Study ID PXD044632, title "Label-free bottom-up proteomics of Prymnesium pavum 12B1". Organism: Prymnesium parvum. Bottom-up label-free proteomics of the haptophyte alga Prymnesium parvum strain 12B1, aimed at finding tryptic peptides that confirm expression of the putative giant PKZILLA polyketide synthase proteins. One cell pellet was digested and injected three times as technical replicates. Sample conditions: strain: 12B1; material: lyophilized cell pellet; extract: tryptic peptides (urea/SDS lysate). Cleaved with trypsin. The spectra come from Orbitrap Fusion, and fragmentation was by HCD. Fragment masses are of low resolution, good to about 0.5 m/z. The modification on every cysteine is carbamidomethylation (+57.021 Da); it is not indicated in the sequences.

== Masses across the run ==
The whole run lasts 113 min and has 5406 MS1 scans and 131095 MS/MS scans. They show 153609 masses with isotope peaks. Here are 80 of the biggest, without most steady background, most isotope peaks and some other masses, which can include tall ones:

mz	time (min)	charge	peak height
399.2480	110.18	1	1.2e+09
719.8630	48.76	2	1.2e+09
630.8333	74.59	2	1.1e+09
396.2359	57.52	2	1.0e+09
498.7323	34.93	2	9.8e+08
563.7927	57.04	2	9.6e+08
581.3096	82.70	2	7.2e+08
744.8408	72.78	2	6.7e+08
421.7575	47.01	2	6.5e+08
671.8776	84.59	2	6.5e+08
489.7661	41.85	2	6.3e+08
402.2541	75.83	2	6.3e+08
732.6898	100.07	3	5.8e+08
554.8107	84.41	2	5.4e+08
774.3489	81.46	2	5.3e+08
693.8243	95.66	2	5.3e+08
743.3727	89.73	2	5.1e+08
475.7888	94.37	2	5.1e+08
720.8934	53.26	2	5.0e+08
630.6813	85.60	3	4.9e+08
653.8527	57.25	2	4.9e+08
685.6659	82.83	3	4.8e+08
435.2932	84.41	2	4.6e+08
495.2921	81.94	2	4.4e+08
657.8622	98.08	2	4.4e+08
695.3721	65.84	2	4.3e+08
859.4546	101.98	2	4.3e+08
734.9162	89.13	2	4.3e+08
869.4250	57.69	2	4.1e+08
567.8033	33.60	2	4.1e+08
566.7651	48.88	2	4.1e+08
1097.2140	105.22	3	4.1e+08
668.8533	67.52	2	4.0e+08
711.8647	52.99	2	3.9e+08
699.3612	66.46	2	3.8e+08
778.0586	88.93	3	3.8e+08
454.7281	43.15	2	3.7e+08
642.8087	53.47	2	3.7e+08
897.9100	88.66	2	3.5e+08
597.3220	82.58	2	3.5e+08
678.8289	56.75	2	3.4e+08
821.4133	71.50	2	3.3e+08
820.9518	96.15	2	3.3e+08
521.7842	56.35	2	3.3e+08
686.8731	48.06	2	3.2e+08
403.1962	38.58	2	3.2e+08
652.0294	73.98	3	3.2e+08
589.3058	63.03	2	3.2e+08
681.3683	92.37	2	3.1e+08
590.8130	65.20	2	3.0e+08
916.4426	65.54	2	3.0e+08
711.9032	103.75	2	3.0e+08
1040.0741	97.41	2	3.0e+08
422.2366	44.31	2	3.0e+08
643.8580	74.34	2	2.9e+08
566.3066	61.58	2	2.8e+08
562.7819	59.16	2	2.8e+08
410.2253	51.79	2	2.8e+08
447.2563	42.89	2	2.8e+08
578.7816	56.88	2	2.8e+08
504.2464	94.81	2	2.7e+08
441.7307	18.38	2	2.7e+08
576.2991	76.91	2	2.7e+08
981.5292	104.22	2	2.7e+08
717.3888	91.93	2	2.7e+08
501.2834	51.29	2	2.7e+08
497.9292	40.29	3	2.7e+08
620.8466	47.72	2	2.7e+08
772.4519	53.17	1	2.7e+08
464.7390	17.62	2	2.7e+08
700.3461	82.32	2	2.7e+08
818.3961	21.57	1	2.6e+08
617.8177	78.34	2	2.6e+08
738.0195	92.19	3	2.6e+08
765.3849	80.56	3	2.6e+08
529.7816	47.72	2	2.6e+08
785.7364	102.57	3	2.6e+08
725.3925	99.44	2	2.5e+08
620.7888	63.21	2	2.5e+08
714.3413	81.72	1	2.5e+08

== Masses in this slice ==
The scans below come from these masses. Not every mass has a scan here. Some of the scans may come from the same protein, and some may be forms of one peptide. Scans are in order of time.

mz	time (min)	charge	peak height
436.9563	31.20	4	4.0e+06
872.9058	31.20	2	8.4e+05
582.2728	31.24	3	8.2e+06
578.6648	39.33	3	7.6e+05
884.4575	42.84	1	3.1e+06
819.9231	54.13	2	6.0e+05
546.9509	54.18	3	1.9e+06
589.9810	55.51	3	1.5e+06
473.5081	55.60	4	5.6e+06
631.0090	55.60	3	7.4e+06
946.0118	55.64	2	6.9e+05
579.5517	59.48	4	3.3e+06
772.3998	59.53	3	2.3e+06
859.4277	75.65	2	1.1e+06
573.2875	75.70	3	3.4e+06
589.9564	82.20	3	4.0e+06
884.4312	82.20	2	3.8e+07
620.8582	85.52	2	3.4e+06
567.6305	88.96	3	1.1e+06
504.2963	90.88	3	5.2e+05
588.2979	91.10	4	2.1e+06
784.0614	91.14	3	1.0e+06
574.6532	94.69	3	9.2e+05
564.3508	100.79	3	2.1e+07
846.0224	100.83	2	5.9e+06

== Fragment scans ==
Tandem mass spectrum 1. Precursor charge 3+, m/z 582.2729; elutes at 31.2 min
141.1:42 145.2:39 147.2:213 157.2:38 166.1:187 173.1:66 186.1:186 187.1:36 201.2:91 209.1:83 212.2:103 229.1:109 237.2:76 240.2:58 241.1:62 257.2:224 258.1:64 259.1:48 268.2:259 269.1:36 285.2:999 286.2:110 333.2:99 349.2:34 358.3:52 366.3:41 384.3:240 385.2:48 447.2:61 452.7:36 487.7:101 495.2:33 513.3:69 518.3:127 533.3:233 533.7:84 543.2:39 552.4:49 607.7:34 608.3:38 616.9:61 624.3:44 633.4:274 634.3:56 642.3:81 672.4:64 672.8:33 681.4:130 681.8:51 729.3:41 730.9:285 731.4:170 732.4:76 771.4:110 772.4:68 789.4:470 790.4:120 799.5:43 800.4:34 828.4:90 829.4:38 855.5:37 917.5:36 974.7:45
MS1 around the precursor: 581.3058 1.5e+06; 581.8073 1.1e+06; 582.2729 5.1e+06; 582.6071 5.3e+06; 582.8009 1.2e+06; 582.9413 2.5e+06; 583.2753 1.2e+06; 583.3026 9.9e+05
Proposed sequence: FHVEEEGKGVDANGEK
Estimated confidence: 0.99
Protein: Phosphoglycerate kinase (AB1Y20_015805, A0AB34K1V0)
What each peak is: y1 = 147.2, a2 or b4++ = 257.2, b2 = 285.2, y3 = 333.2, b3-H2O = 366.3, b3 = 384.3, b3 isotope = 385.2, y4 = 447.2, y10++ or y14+++ = 487.7, b4 = 513.3, y5 = 518.3, b15+++ or y15+++ = 533.7, y11++ = 552.4, y12++ = 616.9, b5-H2O = 624.3, y6 = 633.4, y6 isotope = 634.3, b5 = 642.3, y13++ = 681.4, y14++ = 730.9, b6 = 771.4, y8 = 789.4, y8 isotope = 790.4, y15++ = 799.5, b7 = 828.4, b7 isotope = 829.4, y9 = 917.5

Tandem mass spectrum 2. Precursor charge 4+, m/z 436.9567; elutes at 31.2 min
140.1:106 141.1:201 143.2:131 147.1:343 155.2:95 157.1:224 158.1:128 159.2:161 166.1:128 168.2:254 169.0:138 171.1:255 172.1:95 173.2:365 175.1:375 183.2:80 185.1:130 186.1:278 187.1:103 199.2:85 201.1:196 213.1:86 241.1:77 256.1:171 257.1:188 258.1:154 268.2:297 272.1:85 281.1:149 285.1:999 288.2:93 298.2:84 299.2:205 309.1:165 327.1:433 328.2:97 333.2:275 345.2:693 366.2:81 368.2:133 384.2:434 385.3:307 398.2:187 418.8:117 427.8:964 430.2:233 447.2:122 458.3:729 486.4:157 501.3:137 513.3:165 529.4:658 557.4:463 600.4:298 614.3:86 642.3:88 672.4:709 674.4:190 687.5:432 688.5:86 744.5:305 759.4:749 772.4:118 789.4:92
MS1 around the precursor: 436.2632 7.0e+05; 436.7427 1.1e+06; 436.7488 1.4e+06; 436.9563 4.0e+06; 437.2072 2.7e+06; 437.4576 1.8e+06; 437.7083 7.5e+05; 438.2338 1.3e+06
Same neutral mass as scan 1, at another charge and at about the same time. Recurring here: that scan's b2, b3, b4, b5, y1, y3, y4 and y8.
Proposed sequence: FHVEEEGKGVDANGEK
Estimated confidence: 0.99
Protein: Phosphoglycerate kinase (AB1Y20_015805, A0AB34K1V0)
What each peak is: b2++ = 143.2, y1 = 147.1, a2 or b4++ = 257.1, b2 = 285.1, y3 = 333.2, b3 = 384.2, y4-NH3 = 430.2, y4 = 447.2, y5-NH3 = 501.3, b4 = 513.3, b11++ or a5 = 614.3, b5 = 642.3, y8 = 789.4

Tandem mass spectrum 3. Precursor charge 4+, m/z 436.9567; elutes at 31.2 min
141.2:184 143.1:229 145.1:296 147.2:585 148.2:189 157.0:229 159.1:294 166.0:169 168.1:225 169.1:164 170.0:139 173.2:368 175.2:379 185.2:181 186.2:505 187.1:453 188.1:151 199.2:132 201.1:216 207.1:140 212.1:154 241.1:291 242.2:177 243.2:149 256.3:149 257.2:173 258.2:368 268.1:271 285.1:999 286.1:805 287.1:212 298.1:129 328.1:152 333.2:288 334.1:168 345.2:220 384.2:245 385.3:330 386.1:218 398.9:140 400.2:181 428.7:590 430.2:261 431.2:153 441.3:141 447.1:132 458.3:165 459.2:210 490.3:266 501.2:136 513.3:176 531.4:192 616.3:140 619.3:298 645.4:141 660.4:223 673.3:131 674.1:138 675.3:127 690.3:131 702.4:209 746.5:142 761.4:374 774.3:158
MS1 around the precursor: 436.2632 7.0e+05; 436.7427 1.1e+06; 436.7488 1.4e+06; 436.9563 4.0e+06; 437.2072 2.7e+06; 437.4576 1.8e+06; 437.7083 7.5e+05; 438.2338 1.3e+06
The same precursor as scan 2 and at about the same time. The peaks in common include that scan's b2, b2++, b3, b4, y1, y3 and y4.
Proposed sequence: FHVEEEGKGVDANGEK
Estimated confidence: 0.99
Protein: Phosphoglycerate kinase (AB1Y20_015805, A0AB34K1V0)
What each peak is: b2++ = 143.1, y1 = 147.2, a2 or b4++ = 257.2, b2 = 285.1, y3 = 333.2, b3 = 384.2, y4 = 447.1, y9++ = 459.2, b4 = 513.3

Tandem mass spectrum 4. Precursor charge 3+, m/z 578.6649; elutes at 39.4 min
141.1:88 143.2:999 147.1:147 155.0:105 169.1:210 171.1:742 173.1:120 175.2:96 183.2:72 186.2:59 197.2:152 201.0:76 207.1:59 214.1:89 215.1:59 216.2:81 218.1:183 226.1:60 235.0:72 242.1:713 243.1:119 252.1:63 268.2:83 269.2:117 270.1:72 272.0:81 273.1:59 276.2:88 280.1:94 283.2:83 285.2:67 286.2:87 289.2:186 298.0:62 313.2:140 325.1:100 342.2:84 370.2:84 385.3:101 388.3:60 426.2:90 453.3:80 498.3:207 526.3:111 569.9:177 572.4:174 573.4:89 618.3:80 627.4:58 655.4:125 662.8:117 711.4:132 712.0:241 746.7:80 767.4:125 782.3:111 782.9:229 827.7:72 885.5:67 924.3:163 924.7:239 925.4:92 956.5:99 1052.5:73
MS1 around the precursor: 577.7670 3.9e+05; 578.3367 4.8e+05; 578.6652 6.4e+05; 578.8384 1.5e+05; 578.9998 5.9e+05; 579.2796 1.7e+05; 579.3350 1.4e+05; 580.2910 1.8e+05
Proposed sequence: AVAAPAGGSKPTAPVAVAAK
Estimated confidence: 0.99
Protein: PPM-type phosphatase domain-containing protein (AB1Y20_021369, A0AB34JIH8)
What each peak is: a2 = 143.2, y1 = 147.1, b2 = 171.1, a3 = 214.1, y2 = 218.1, b3 = 242.1, a4 = 285.2, y3 = 289.2, b4 = 313.2, y4-H2O = 370.2, y4 = 388.3, a6 = 453.3, y14++ = 627.4, y7 = 655.4, y15++ = 662.8, y16++ = 711.4, y18++ = 782.9, y9 = 827.7, y11 = 1052.5

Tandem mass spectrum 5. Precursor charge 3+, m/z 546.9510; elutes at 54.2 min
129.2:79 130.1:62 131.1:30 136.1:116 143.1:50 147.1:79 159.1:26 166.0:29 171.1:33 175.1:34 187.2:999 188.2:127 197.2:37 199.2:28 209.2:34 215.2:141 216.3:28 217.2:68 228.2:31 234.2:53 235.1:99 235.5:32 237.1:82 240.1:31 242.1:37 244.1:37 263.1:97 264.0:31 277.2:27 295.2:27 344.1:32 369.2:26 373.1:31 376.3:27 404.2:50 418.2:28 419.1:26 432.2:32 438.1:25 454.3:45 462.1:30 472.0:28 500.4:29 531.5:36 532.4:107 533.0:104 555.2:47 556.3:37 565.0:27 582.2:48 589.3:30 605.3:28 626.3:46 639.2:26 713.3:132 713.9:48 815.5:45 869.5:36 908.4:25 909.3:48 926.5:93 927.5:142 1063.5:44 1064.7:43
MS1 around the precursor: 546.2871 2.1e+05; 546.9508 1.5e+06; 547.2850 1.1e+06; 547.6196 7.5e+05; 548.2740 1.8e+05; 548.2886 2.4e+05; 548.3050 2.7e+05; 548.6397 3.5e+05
Proposed sequence: TLYVVHGSGVATYGSK
Estimated confidence: 0.99
Protein: HNH nuclease domain-containing protein (AB1Y20_022739, A0AB34JIR8)
What each peak is: Y immonium = 136.1, y1 = 147.1, a2 = 187.2, b2-H2O = 197.2, b2 = 215.2, y2 = 234.2, y4 = 454.3, y11++ = 532.4, y5 = 555.2, y6 = 626.3, b6 or y14++ = 713.3, y9 = 869.5, y10 = 926.5, y11 = 1063.5

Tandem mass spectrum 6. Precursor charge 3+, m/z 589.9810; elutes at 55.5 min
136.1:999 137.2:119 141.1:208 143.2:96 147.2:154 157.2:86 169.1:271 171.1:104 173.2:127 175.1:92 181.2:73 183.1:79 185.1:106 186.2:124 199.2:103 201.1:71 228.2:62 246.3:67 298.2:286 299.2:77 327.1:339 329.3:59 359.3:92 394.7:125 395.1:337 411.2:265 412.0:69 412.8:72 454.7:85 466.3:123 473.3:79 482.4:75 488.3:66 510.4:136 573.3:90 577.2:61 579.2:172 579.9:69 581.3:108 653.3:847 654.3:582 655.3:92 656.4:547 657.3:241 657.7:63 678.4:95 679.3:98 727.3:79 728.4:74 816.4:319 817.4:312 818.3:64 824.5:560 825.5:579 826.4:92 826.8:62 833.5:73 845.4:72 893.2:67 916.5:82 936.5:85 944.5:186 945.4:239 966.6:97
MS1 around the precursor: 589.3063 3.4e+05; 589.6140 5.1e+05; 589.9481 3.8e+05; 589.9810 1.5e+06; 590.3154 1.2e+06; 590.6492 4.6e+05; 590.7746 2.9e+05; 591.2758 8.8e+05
Proposed sequence: VARPNDYQPAPAELVK
Estimated confidence: 0.99
Protein: RRM domain-containing protein (AB1Y20_020629, A0AB34JXX6)
What each peak is: Y immonium = 136.1, a2 = 143.2, y1 = 147.2, b2 = 171.1, y2-H2O = 228.2, y2 = 246.3, b3 or b6++ = 327.1, y3 = 359.3, y8++ = 412.8, y4 = 488.3, b6 = 653.3, y6 = 656.4, y6 isotope = 657.3, y7 = 727.3, b7 = 816.4, y8 = 824.5, b8 = 944.5

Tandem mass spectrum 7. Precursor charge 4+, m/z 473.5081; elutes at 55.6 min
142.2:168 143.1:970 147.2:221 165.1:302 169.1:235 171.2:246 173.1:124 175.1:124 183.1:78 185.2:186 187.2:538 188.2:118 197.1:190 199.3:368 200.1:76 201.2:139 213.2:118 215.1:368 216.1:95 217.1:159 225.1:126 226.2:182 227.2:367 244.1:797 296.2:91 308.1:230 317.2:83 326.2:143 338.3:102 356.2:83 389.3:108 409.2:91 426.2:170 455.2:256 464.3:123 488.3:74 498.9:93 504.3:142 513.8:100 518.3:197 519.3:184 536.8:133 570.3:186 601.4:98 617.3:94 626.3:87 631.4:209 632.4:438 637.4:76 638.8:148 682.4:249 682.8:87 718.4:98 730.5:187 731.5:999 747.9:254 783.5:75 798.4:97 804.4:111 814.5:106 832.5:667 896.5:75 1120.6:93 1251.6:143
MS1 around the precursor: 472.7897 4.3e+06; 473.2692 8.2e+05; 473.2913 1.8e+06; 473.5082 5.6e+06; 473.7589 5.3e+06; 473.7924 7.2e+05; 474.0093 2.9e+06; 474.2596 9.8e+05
Proposed sequence: AVILMSHLGRPDGTAQPK
Estimated confidence: 0.99
Protein: Phosphoglycerate kinase (AB1Y20_015805, A0AB34K1V0)
What each peak is: a2 = 143.1, y1 = 147.2, b2 = 171.2, b4++ = 199.3, y2-H2O = 226.2, y2-NH3 = 227.2, y2 = 244.1, y10++ = 513.8, y15+++ = 536.8, y11++ = 570.3, y6 = 601.4, y12++ = 638.8, y13++ = 682.4, y14++ = 747.9, y15++ = 804.4

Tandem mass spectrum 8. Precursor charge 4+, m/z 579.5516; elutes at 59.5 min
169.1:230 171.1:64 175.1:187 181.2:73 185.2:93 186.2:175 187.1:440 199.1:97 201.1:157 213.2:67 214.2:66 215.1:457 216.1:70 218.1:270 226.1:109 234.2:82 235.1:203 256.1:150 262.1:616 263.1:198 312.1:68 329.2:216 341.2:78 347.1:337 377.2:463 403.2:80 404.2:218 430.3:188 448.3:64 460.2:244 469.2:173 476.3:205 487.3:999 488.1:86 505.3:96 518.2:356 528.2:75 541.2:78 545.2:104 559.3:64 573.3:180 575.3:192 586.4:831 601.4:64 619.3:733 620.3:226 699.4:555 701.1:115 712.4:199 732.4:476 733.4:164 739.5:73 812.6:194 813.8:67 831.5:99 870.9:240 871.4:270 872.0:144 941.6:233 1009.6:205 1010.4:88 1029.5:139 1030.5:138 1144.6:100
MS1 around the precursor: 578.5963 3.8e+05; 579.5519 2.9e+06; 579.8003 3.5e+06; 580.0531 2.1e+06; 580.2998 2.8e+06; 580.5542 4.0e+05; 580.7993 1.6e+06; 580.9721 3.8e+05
Proposed sequence: VDFNVPQDKKDPTVITNTQR
Estimated confidence: 0.99
Protein: Phosphoglycerate kinase (AB1Y20_015805, A0AB34K1V0)
What each peak is: y1 = 175.1, a2 = 187.1, b2 = 215.1, y3 = 404.2, a4 = 448.3, b4 = 476.3, y4 = 518.2, y10++ = 573.3, b5 = 575.3, b10++ = 586.4, y5-H2O = 601.4, y5 = 619.3, y5 isotope = 620.3, y12++ or y18+++ = 701.1, y6 = 732.4, y6 isotope = 733.4, y19+++ = 739.5, y7 = 831.5, y15++ = 871.4, y9 = 1029.5, y10 = 1144.6

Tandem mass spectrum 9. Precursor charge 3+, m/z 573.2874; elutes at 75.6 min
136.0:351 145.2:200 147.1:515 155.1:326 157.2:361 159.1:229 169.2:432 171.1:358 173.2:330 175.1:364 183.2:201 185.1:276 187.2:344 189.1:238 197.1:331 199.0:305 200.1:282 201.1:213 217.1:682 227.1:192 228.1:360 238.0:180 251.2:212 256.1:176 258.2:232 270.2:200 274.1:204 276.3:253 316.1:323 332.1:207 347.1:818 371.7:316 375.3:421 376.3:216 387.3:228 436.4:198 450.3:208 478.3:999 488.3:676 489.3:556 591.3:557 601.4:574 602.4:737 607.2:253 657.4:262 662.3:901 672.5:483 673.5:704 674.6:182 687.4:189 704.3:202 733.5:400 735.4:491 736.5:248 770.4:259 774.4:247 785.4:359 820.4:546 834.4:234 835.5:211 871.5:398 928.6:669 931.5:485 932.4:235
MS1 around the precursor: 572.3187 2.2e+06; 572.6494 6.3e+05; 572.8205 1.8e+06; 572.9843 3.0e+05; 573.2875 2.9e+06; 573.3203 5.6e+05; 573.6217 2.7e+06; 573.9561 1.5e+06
Proposed sequence: LNLHEYQSAALMAEK
Estimated confidence: 0.99
Protein: Succinate--CoA ligase [ADP-forming] subunit beta, mitochondrial (AB1Y20_012621, A0AB34IL53)
What each peak is: Y immonium = 136.0, y1 = 147.1, b2 = 228.1, y2-H2O = 258.2, y2 = 276.3, y3 = 347.1, y4 or b4 = 478.3, y5 = 591.3, b5 = 607.2, y6 = 662.3, y7 = 733.5, b6 = 770.4, y8 = 820.4

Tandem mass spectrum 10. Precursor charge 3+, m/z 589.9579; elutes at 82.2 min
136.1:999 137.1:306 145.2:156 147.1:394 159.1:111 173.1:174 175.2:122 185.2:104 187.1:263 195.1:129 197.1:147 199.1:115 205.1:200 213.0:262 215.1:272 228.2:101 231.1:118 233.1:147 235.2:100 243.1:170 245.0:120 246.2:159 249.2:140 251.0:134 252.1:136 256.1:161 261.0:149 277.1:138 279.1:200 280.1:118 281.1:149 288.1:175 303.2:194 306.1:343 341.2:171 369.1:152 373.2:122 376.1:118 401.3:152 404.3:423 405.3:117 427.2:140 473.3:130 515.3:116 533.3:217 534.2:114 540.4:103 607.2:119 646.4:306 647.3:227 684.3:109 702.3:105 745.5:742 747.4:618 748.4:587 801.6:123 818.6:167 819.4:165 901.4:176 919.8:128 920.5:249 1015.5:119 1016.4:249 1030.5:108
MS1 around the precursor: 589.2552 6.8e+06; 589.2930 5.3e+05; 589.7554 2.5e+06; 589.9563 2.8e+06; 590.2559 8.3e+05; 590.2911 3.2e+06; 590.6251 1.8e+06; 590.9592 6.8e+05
Proposed sequence: FGEDGTIETATLETGVK
Estimated confidence: 0.99
Protein: Phosphoglycerate kinase (AB1Y20_015805, A0AB34K1V0)
What each peak is: y1 = 147.1, b2-H2O = 187.1, b2 = 205.1, y2-H2O = 228.2, y2 = 246.2, y3 = 303.2, a3 = 306.1, y4 = 404.3, y4 isotope = 405.3, y5-H2O = 515.3, y5 = 533.3, b6 = 607.2, y6 = 646.4, b7-H2O = 702.3, y7 = 747.4, y8 = 818.6

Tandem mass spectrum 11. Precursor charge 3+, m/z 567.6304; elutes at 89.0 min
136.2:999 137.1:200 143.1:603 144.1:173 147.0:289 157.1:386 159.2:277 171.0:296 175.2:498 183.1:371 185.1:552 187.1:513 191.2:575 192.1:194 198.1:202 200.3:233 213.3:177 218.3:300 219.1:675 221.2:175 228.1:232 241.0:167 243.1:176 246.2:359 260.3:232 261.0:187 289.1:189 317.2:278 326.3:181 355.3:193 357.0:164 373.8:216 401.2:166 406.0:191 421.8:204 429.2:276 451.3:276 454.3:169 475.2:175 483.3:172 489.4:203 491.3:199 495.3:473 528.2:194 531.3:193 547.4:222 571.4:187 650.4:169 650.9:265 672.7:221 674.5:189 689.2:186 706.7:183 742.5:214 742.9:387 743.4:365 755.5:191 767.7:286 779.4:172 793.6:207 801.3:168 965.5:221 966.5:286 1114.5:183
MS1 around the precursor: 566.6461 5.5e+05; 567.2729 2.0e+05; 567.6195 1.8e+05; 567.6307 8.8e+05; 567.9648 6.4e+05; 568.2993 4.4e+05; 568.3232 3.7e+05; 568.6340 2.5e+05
Proposed sequence: unknown

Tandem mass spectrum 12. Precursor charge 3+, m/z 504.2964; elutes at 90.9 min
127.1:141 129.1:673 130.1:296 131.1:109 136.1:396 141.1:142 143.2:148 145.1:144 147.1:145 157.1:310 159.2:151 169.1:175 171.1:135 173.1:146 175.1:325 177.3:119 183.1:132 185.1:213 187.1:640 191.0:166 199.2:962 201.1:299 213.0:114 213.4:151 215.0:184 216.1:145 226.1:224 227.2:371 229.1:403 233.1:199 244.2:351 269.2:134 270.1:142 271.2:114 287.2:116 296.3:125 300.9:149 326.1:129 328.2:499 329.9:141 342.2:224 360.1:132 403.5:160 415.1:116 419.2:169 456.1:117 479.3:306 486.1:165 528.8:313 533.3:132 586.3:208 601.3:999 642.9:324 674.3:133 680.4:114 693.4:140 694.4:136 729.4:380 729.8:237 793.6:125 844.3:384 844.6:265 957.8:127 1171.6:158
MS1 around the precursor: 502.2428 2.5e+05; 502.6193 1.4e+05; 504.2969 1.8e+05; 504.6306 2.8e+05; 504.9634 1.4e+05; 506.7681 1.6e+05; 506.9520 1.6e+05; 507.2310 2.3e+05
Proposed sequence: LLLDVLDKPSLER
Estimated confidence: 0.99
Protein: ubiquitinyl hydrolase 1 (AB1Y20_018425, A0AB34JRZ3)
What each peak is: y1-H2O = 157.1, y1 = 175.1, a2 = 199.2, b2 = 227.2, y6+++ = 244.2, y2-NH3 = 287.2, b8++ = 456.1, y8++ = 479.3, y9++ = 528.8, y10++ = 586.3, y5 = 601.3, y11++ = 642.9, y6 = 729.4, y7 = 844.3, y10 = 1171.6

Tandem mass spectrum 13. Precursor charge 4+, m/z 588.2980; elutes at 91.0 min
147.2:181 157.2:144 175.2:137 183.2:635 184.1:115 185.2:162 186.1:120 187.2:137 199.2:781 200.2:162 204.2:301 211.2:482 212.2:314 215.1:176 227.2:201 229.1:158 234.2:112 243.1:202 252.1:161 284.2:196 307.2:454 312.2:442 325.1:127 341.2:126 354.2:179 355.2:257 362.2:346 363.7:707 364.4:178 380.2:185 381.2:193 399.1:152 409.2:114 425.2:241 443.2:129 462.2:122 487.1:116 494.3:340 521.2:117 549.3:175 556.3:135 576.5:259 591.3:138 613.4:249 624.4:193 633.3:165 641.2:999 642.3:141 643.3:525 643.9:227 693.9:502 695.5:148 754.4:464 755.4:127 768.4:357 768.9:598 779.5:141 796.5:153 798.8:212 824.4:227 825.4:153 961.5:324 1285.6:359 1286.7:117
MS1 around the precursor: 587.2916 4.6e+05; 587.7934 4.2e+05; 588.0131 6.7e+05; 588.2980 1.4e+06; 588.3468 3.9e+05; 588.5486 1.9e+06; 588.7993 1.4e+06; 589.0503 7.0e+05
Proposed sequence: LEHNFLPLTPNLHEAFDGTGK
Estimated confidence: 0.99
Protein: HNH nuclease domain-containing protein (AB1Y20_022739, A0AB34JIR8)
What each peak is: y1 = 147.2, y2-NH3 = 187.2, y2 = 204.2, a2 = 215.1, b2 = 243.1, y4 = 362.2, b3 = 380.2, b4 = 494.3, b15+++ = 576.5, a5 = 613.4, y6 = 624.4, b5 = 641.2, b5 isotope = 642.3, y12++ = 643.3, y13++ = 693.9, b12++ = 695.5, b6 = 754.4, b6 isotope = 755.4, y15++ = 798.8, y8 = 824.4, y8 isotope = 825.4, y9 = 961.5, y12 = 1285.6, y12 isotope = 1286.7

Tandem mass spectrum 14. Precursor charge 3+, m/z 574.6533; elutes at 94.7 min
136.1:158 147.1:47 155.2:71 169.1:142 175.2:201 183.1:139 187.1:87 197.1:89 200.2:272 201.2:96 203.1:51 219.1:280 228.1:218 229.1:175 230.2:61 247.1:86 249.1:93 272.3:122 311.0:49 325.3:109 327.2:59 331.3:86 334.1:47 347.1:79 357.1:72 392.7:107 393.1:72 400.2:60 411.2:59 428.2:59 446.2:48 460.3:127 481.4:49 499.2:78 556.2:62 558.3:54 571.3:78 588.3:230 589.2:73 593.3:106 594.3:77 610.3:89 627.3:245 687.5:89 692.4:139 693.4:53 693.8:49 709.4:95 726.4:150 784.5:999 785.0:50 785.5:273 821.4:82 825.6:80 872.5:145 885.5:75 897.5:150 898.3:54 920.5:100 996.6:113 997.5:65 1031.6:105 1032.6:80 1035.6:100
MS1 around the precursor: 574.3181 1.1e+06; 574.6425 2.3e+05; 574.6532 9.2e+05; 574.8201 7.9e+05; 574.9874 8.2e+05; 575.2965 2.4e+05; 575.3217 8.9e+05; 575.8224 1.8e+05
Proposed sequence: NLEAQAVVLPVQLGDR
Estimated confidence: 0.99
Protein: HNH nuclease domain-containing protein (AB1Y20_022739, A0AB34JIR8)
What each peak is: y1 = 175.2, a2 = 200.2, b2 = 228.1, y3 = 347.1, b3 = 357.1, y7++ = 392.7, a4 = 400.2, b4-NH3 = 411.2, b4 = 428.2, y4 = 460.3, b5 = 556.2, y5-NH3 = 571.3, y5 = 588.3, y5 isotope = 589.2, b6-NH3 = 610.3, b6 = 627.3, y6 = 687.5, b7-NH3 = 709.4, b7 = 726.4, y7 = 784.5, b8 = 825.6, y8 = 897.5, y8 isotope = 898.3, b9-H2O = 920.5, y9 = 996.6, y9 isotope = 997.5, b10 = 1035.6

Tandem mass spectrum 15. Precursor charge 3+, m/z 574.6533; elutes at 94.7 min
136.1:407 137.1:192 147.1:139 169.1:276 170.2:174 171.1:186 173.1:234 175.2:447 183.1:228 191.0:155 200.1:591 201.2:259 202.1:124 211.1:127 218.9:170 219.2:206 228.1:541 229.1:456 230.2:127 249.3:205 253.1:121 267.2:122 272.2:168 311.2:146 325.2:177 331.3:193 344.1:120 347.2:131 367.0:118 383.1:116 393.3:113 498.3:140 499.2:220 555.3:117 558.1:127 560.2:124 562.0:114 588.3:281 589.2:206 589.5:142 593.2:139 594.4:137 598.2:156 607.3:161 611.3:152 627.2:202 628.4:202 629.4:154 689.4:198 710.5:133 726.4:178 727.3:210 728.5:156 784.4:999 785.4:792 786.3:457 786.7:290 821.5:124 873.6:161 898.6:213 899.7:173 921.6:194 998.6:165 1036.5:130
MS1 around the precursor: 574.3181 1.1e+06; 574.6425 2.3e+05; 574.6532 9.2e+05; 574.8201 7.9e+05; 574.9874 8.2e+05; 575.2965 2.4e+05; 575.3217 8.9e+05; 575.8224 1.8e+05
The same precursor as scan 14 and at about the same time. The peaks in common include that scan's b2, b7, y1, y3, y5 and y7.
Proposed sequence: NLEAQAVVLPVQLGDR
Estimated confidence: 0.99
Protein: HNH nuclease domain-containing protein (AB1Y20_022739, A0AB34JIR8)
What each peak is: y1 = 175.2, a2 = 200.1, b2-NH3 = 211.1, b2 = 228.1, y2-H2O = 272.2, y3 = 347.2, y5 = 588.3, b7 = 726.4, y7 = 784.4

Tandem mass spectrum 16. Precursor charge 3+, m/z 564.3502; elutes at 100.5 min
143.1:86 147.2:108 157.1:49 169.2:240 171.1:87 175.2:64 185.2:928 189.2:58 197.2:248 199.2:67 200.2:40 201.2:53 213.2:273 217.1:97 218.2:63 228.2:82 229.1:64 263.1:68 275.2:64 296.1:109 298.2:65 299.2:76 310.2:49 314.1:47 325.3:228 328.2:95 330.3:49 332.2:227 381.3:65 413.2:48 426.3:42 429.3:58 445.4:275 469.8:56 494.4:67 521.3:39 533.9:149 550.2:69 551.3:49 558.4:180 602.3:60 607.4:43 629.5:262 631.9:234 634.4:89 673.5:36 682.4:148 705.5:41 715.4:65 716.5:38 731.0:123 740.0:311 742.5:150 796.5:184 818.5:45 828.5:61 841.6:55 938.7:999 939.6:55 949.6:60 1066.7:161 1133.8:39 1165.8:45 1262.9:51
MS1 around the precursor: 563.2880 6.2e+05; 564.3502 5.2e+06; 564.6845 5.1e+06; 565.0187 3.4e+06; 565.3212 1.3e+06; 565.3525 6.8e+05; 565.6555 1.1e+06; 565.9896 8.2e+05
Proposed sequence: VLDTPVKPVLAILGGAK
Estimated confidence: 0.99
Protein: Phosphoglycerate kinase (AB1Y20_015805, A0AB34K1V0)
What each peak is: y1 = 147.2, a2 = 185.2, y2-NH3 = 201.2, b2 = 213.2, y3 = 275.2, b3-H2O = 310.2, b3 = 328.2, y4 = 332.2, b4 = 429.3, y5 = 445.4, y10++ = 469.8, y11++ = 533.9, y6 = 558.4, b6-H2O = 607.4, y7 = 629.5, y13++ = 631.9, y14-H2O++ = 673.5, y14++ = 682.4, y15-H2O++ = 731.0, y15++ = 740.0, y8 = 742.5, y16++ = 796.5, y9 = 841.6, y10 = 938.7, y10 isotope = 939.6, b9 = 949.6, y11 = 1066.7, b11 = 1133.8, y12 = 1165.8, y13 = 1262.9

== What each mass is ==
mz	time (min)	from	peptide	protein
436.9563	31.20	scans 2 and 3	FHVEEEGKGVDANGEK	Phosphoglycerate kinase (A0AB34K1V0)
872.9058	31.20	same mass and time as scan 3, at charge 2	FHVEEEGKGVDANGEK	Phosphoglycerate kinase (A0AB34K1V0)
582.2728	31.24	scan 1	FHVEEEGKGVDANGEK	Phosphoglycerate kinase (A0AB34K1V0)
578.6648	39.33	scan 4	AVAAPAGGSKPTAPVAVAAK	PPM-type phosphatase domain-containing protein (A0AB34JIH8)
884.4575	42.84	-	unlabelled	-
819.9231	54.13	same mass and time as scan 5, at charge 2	TLYVVHGSGVATYGSK	HNH nuclease domain-containing protein (A0AB34JIR8)
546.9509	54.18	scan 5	TLYVVHGSGVATYGSK	HNH nuclease domain-containing protein (A0AB34JIR8)
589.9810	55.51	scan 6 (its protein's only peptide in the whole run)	VARPNDYQPAPAELVK	RRM domain-containing protein (A0AB34JXX6) (rests on one peptide)
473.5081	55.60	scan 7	AVILMSHLGRPDGTAQPK	Phosphoglycerate kinase (A0AB34K1V0)
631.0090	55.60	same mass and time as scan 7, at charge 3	AVILMSHLGRPDGTAQPK	Phosphoglycerate kinase (A0AB34K1V0)
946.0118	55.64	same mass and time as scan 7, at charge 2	AVILMSHLGRPDGTAQPK	Phosphoglycerate kinase (A0AB34K1V0)
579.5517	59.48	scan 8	VDFNVPQDKKDPTVITNTQR	Phosphoglycerate kinase (A0AB34K1V0)
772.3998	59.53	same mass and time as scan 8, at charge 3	VDFNVPQDKKDPTVITNTQR	Phosphoglycerate kinase (A0AB34K1V0)
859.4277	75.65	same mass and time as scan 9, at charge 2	LNLHEYQSAALMAEK	Succinate--CoA ligase [ADP-forming] subunit beta, mitochondrial (A0AB34IL53)
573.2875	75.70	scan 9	LNLHEYQSAALMAEK	Succinate--CoA ligase [ADP-forming] subunit beta, mitochondrial (A0AB34IL53)
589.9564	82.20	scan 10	FGEDGTIETATLETGVK	Phosphoglycerate kinase (A0AB34K1V0)
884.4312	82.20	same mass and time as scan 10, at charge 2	FGEDGTIETATLETGVK	Phosphoglycerate kinase (A0AB34K1V0)
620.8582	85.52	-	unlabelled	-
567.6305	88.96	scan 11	unlabelled	-
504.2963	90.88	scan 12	LLLDVLDKPSLER	ubiquitinyl hydrolase 1 (A0AB34JRZ3)
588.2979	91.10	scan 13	LEHNFLPLTPNLHEAFDGTGK	HNH nuclease domain-containing protein (A0AB34JIR8)
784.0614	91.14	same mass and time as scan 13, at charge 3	LEHNFLPLTPNLHEAFDGTGK	HNH nuclease domain-containing protein (A0AB34JIR8)
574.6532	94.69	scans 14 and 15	NLEAQAVVLPVQLGDR	HNH nuclease domain-containing protein (A0AB34JIR8)
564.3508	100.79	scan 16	VLDTPVKPVLAILGGAK	Phosphoglycerate kinase (A0AB34K1V0)
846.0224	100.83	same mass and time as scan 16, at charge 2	VLDTPVKPVLAILGGAK	Phosphoglycerate kinase (A0AB34K1V0)

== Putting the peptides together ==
- Scans 1, 2, 3, 7, 8, 10 and 16: 5 peptides of Phosphoglycerate kinase (AB1Y20_015805, A0AB34K1V0). These scans cover residues 23-42, 60-77, 126-141, 202-218 and 294-310 of its 419 residues.
- Scans 5, 13, 14 and 15: 3 peptides of HNH nuclease domain-containing protein (AB1Y20_022739, A0AB34JIR8). These scans cover residues 313-333 and 381-412 of its 521 residues.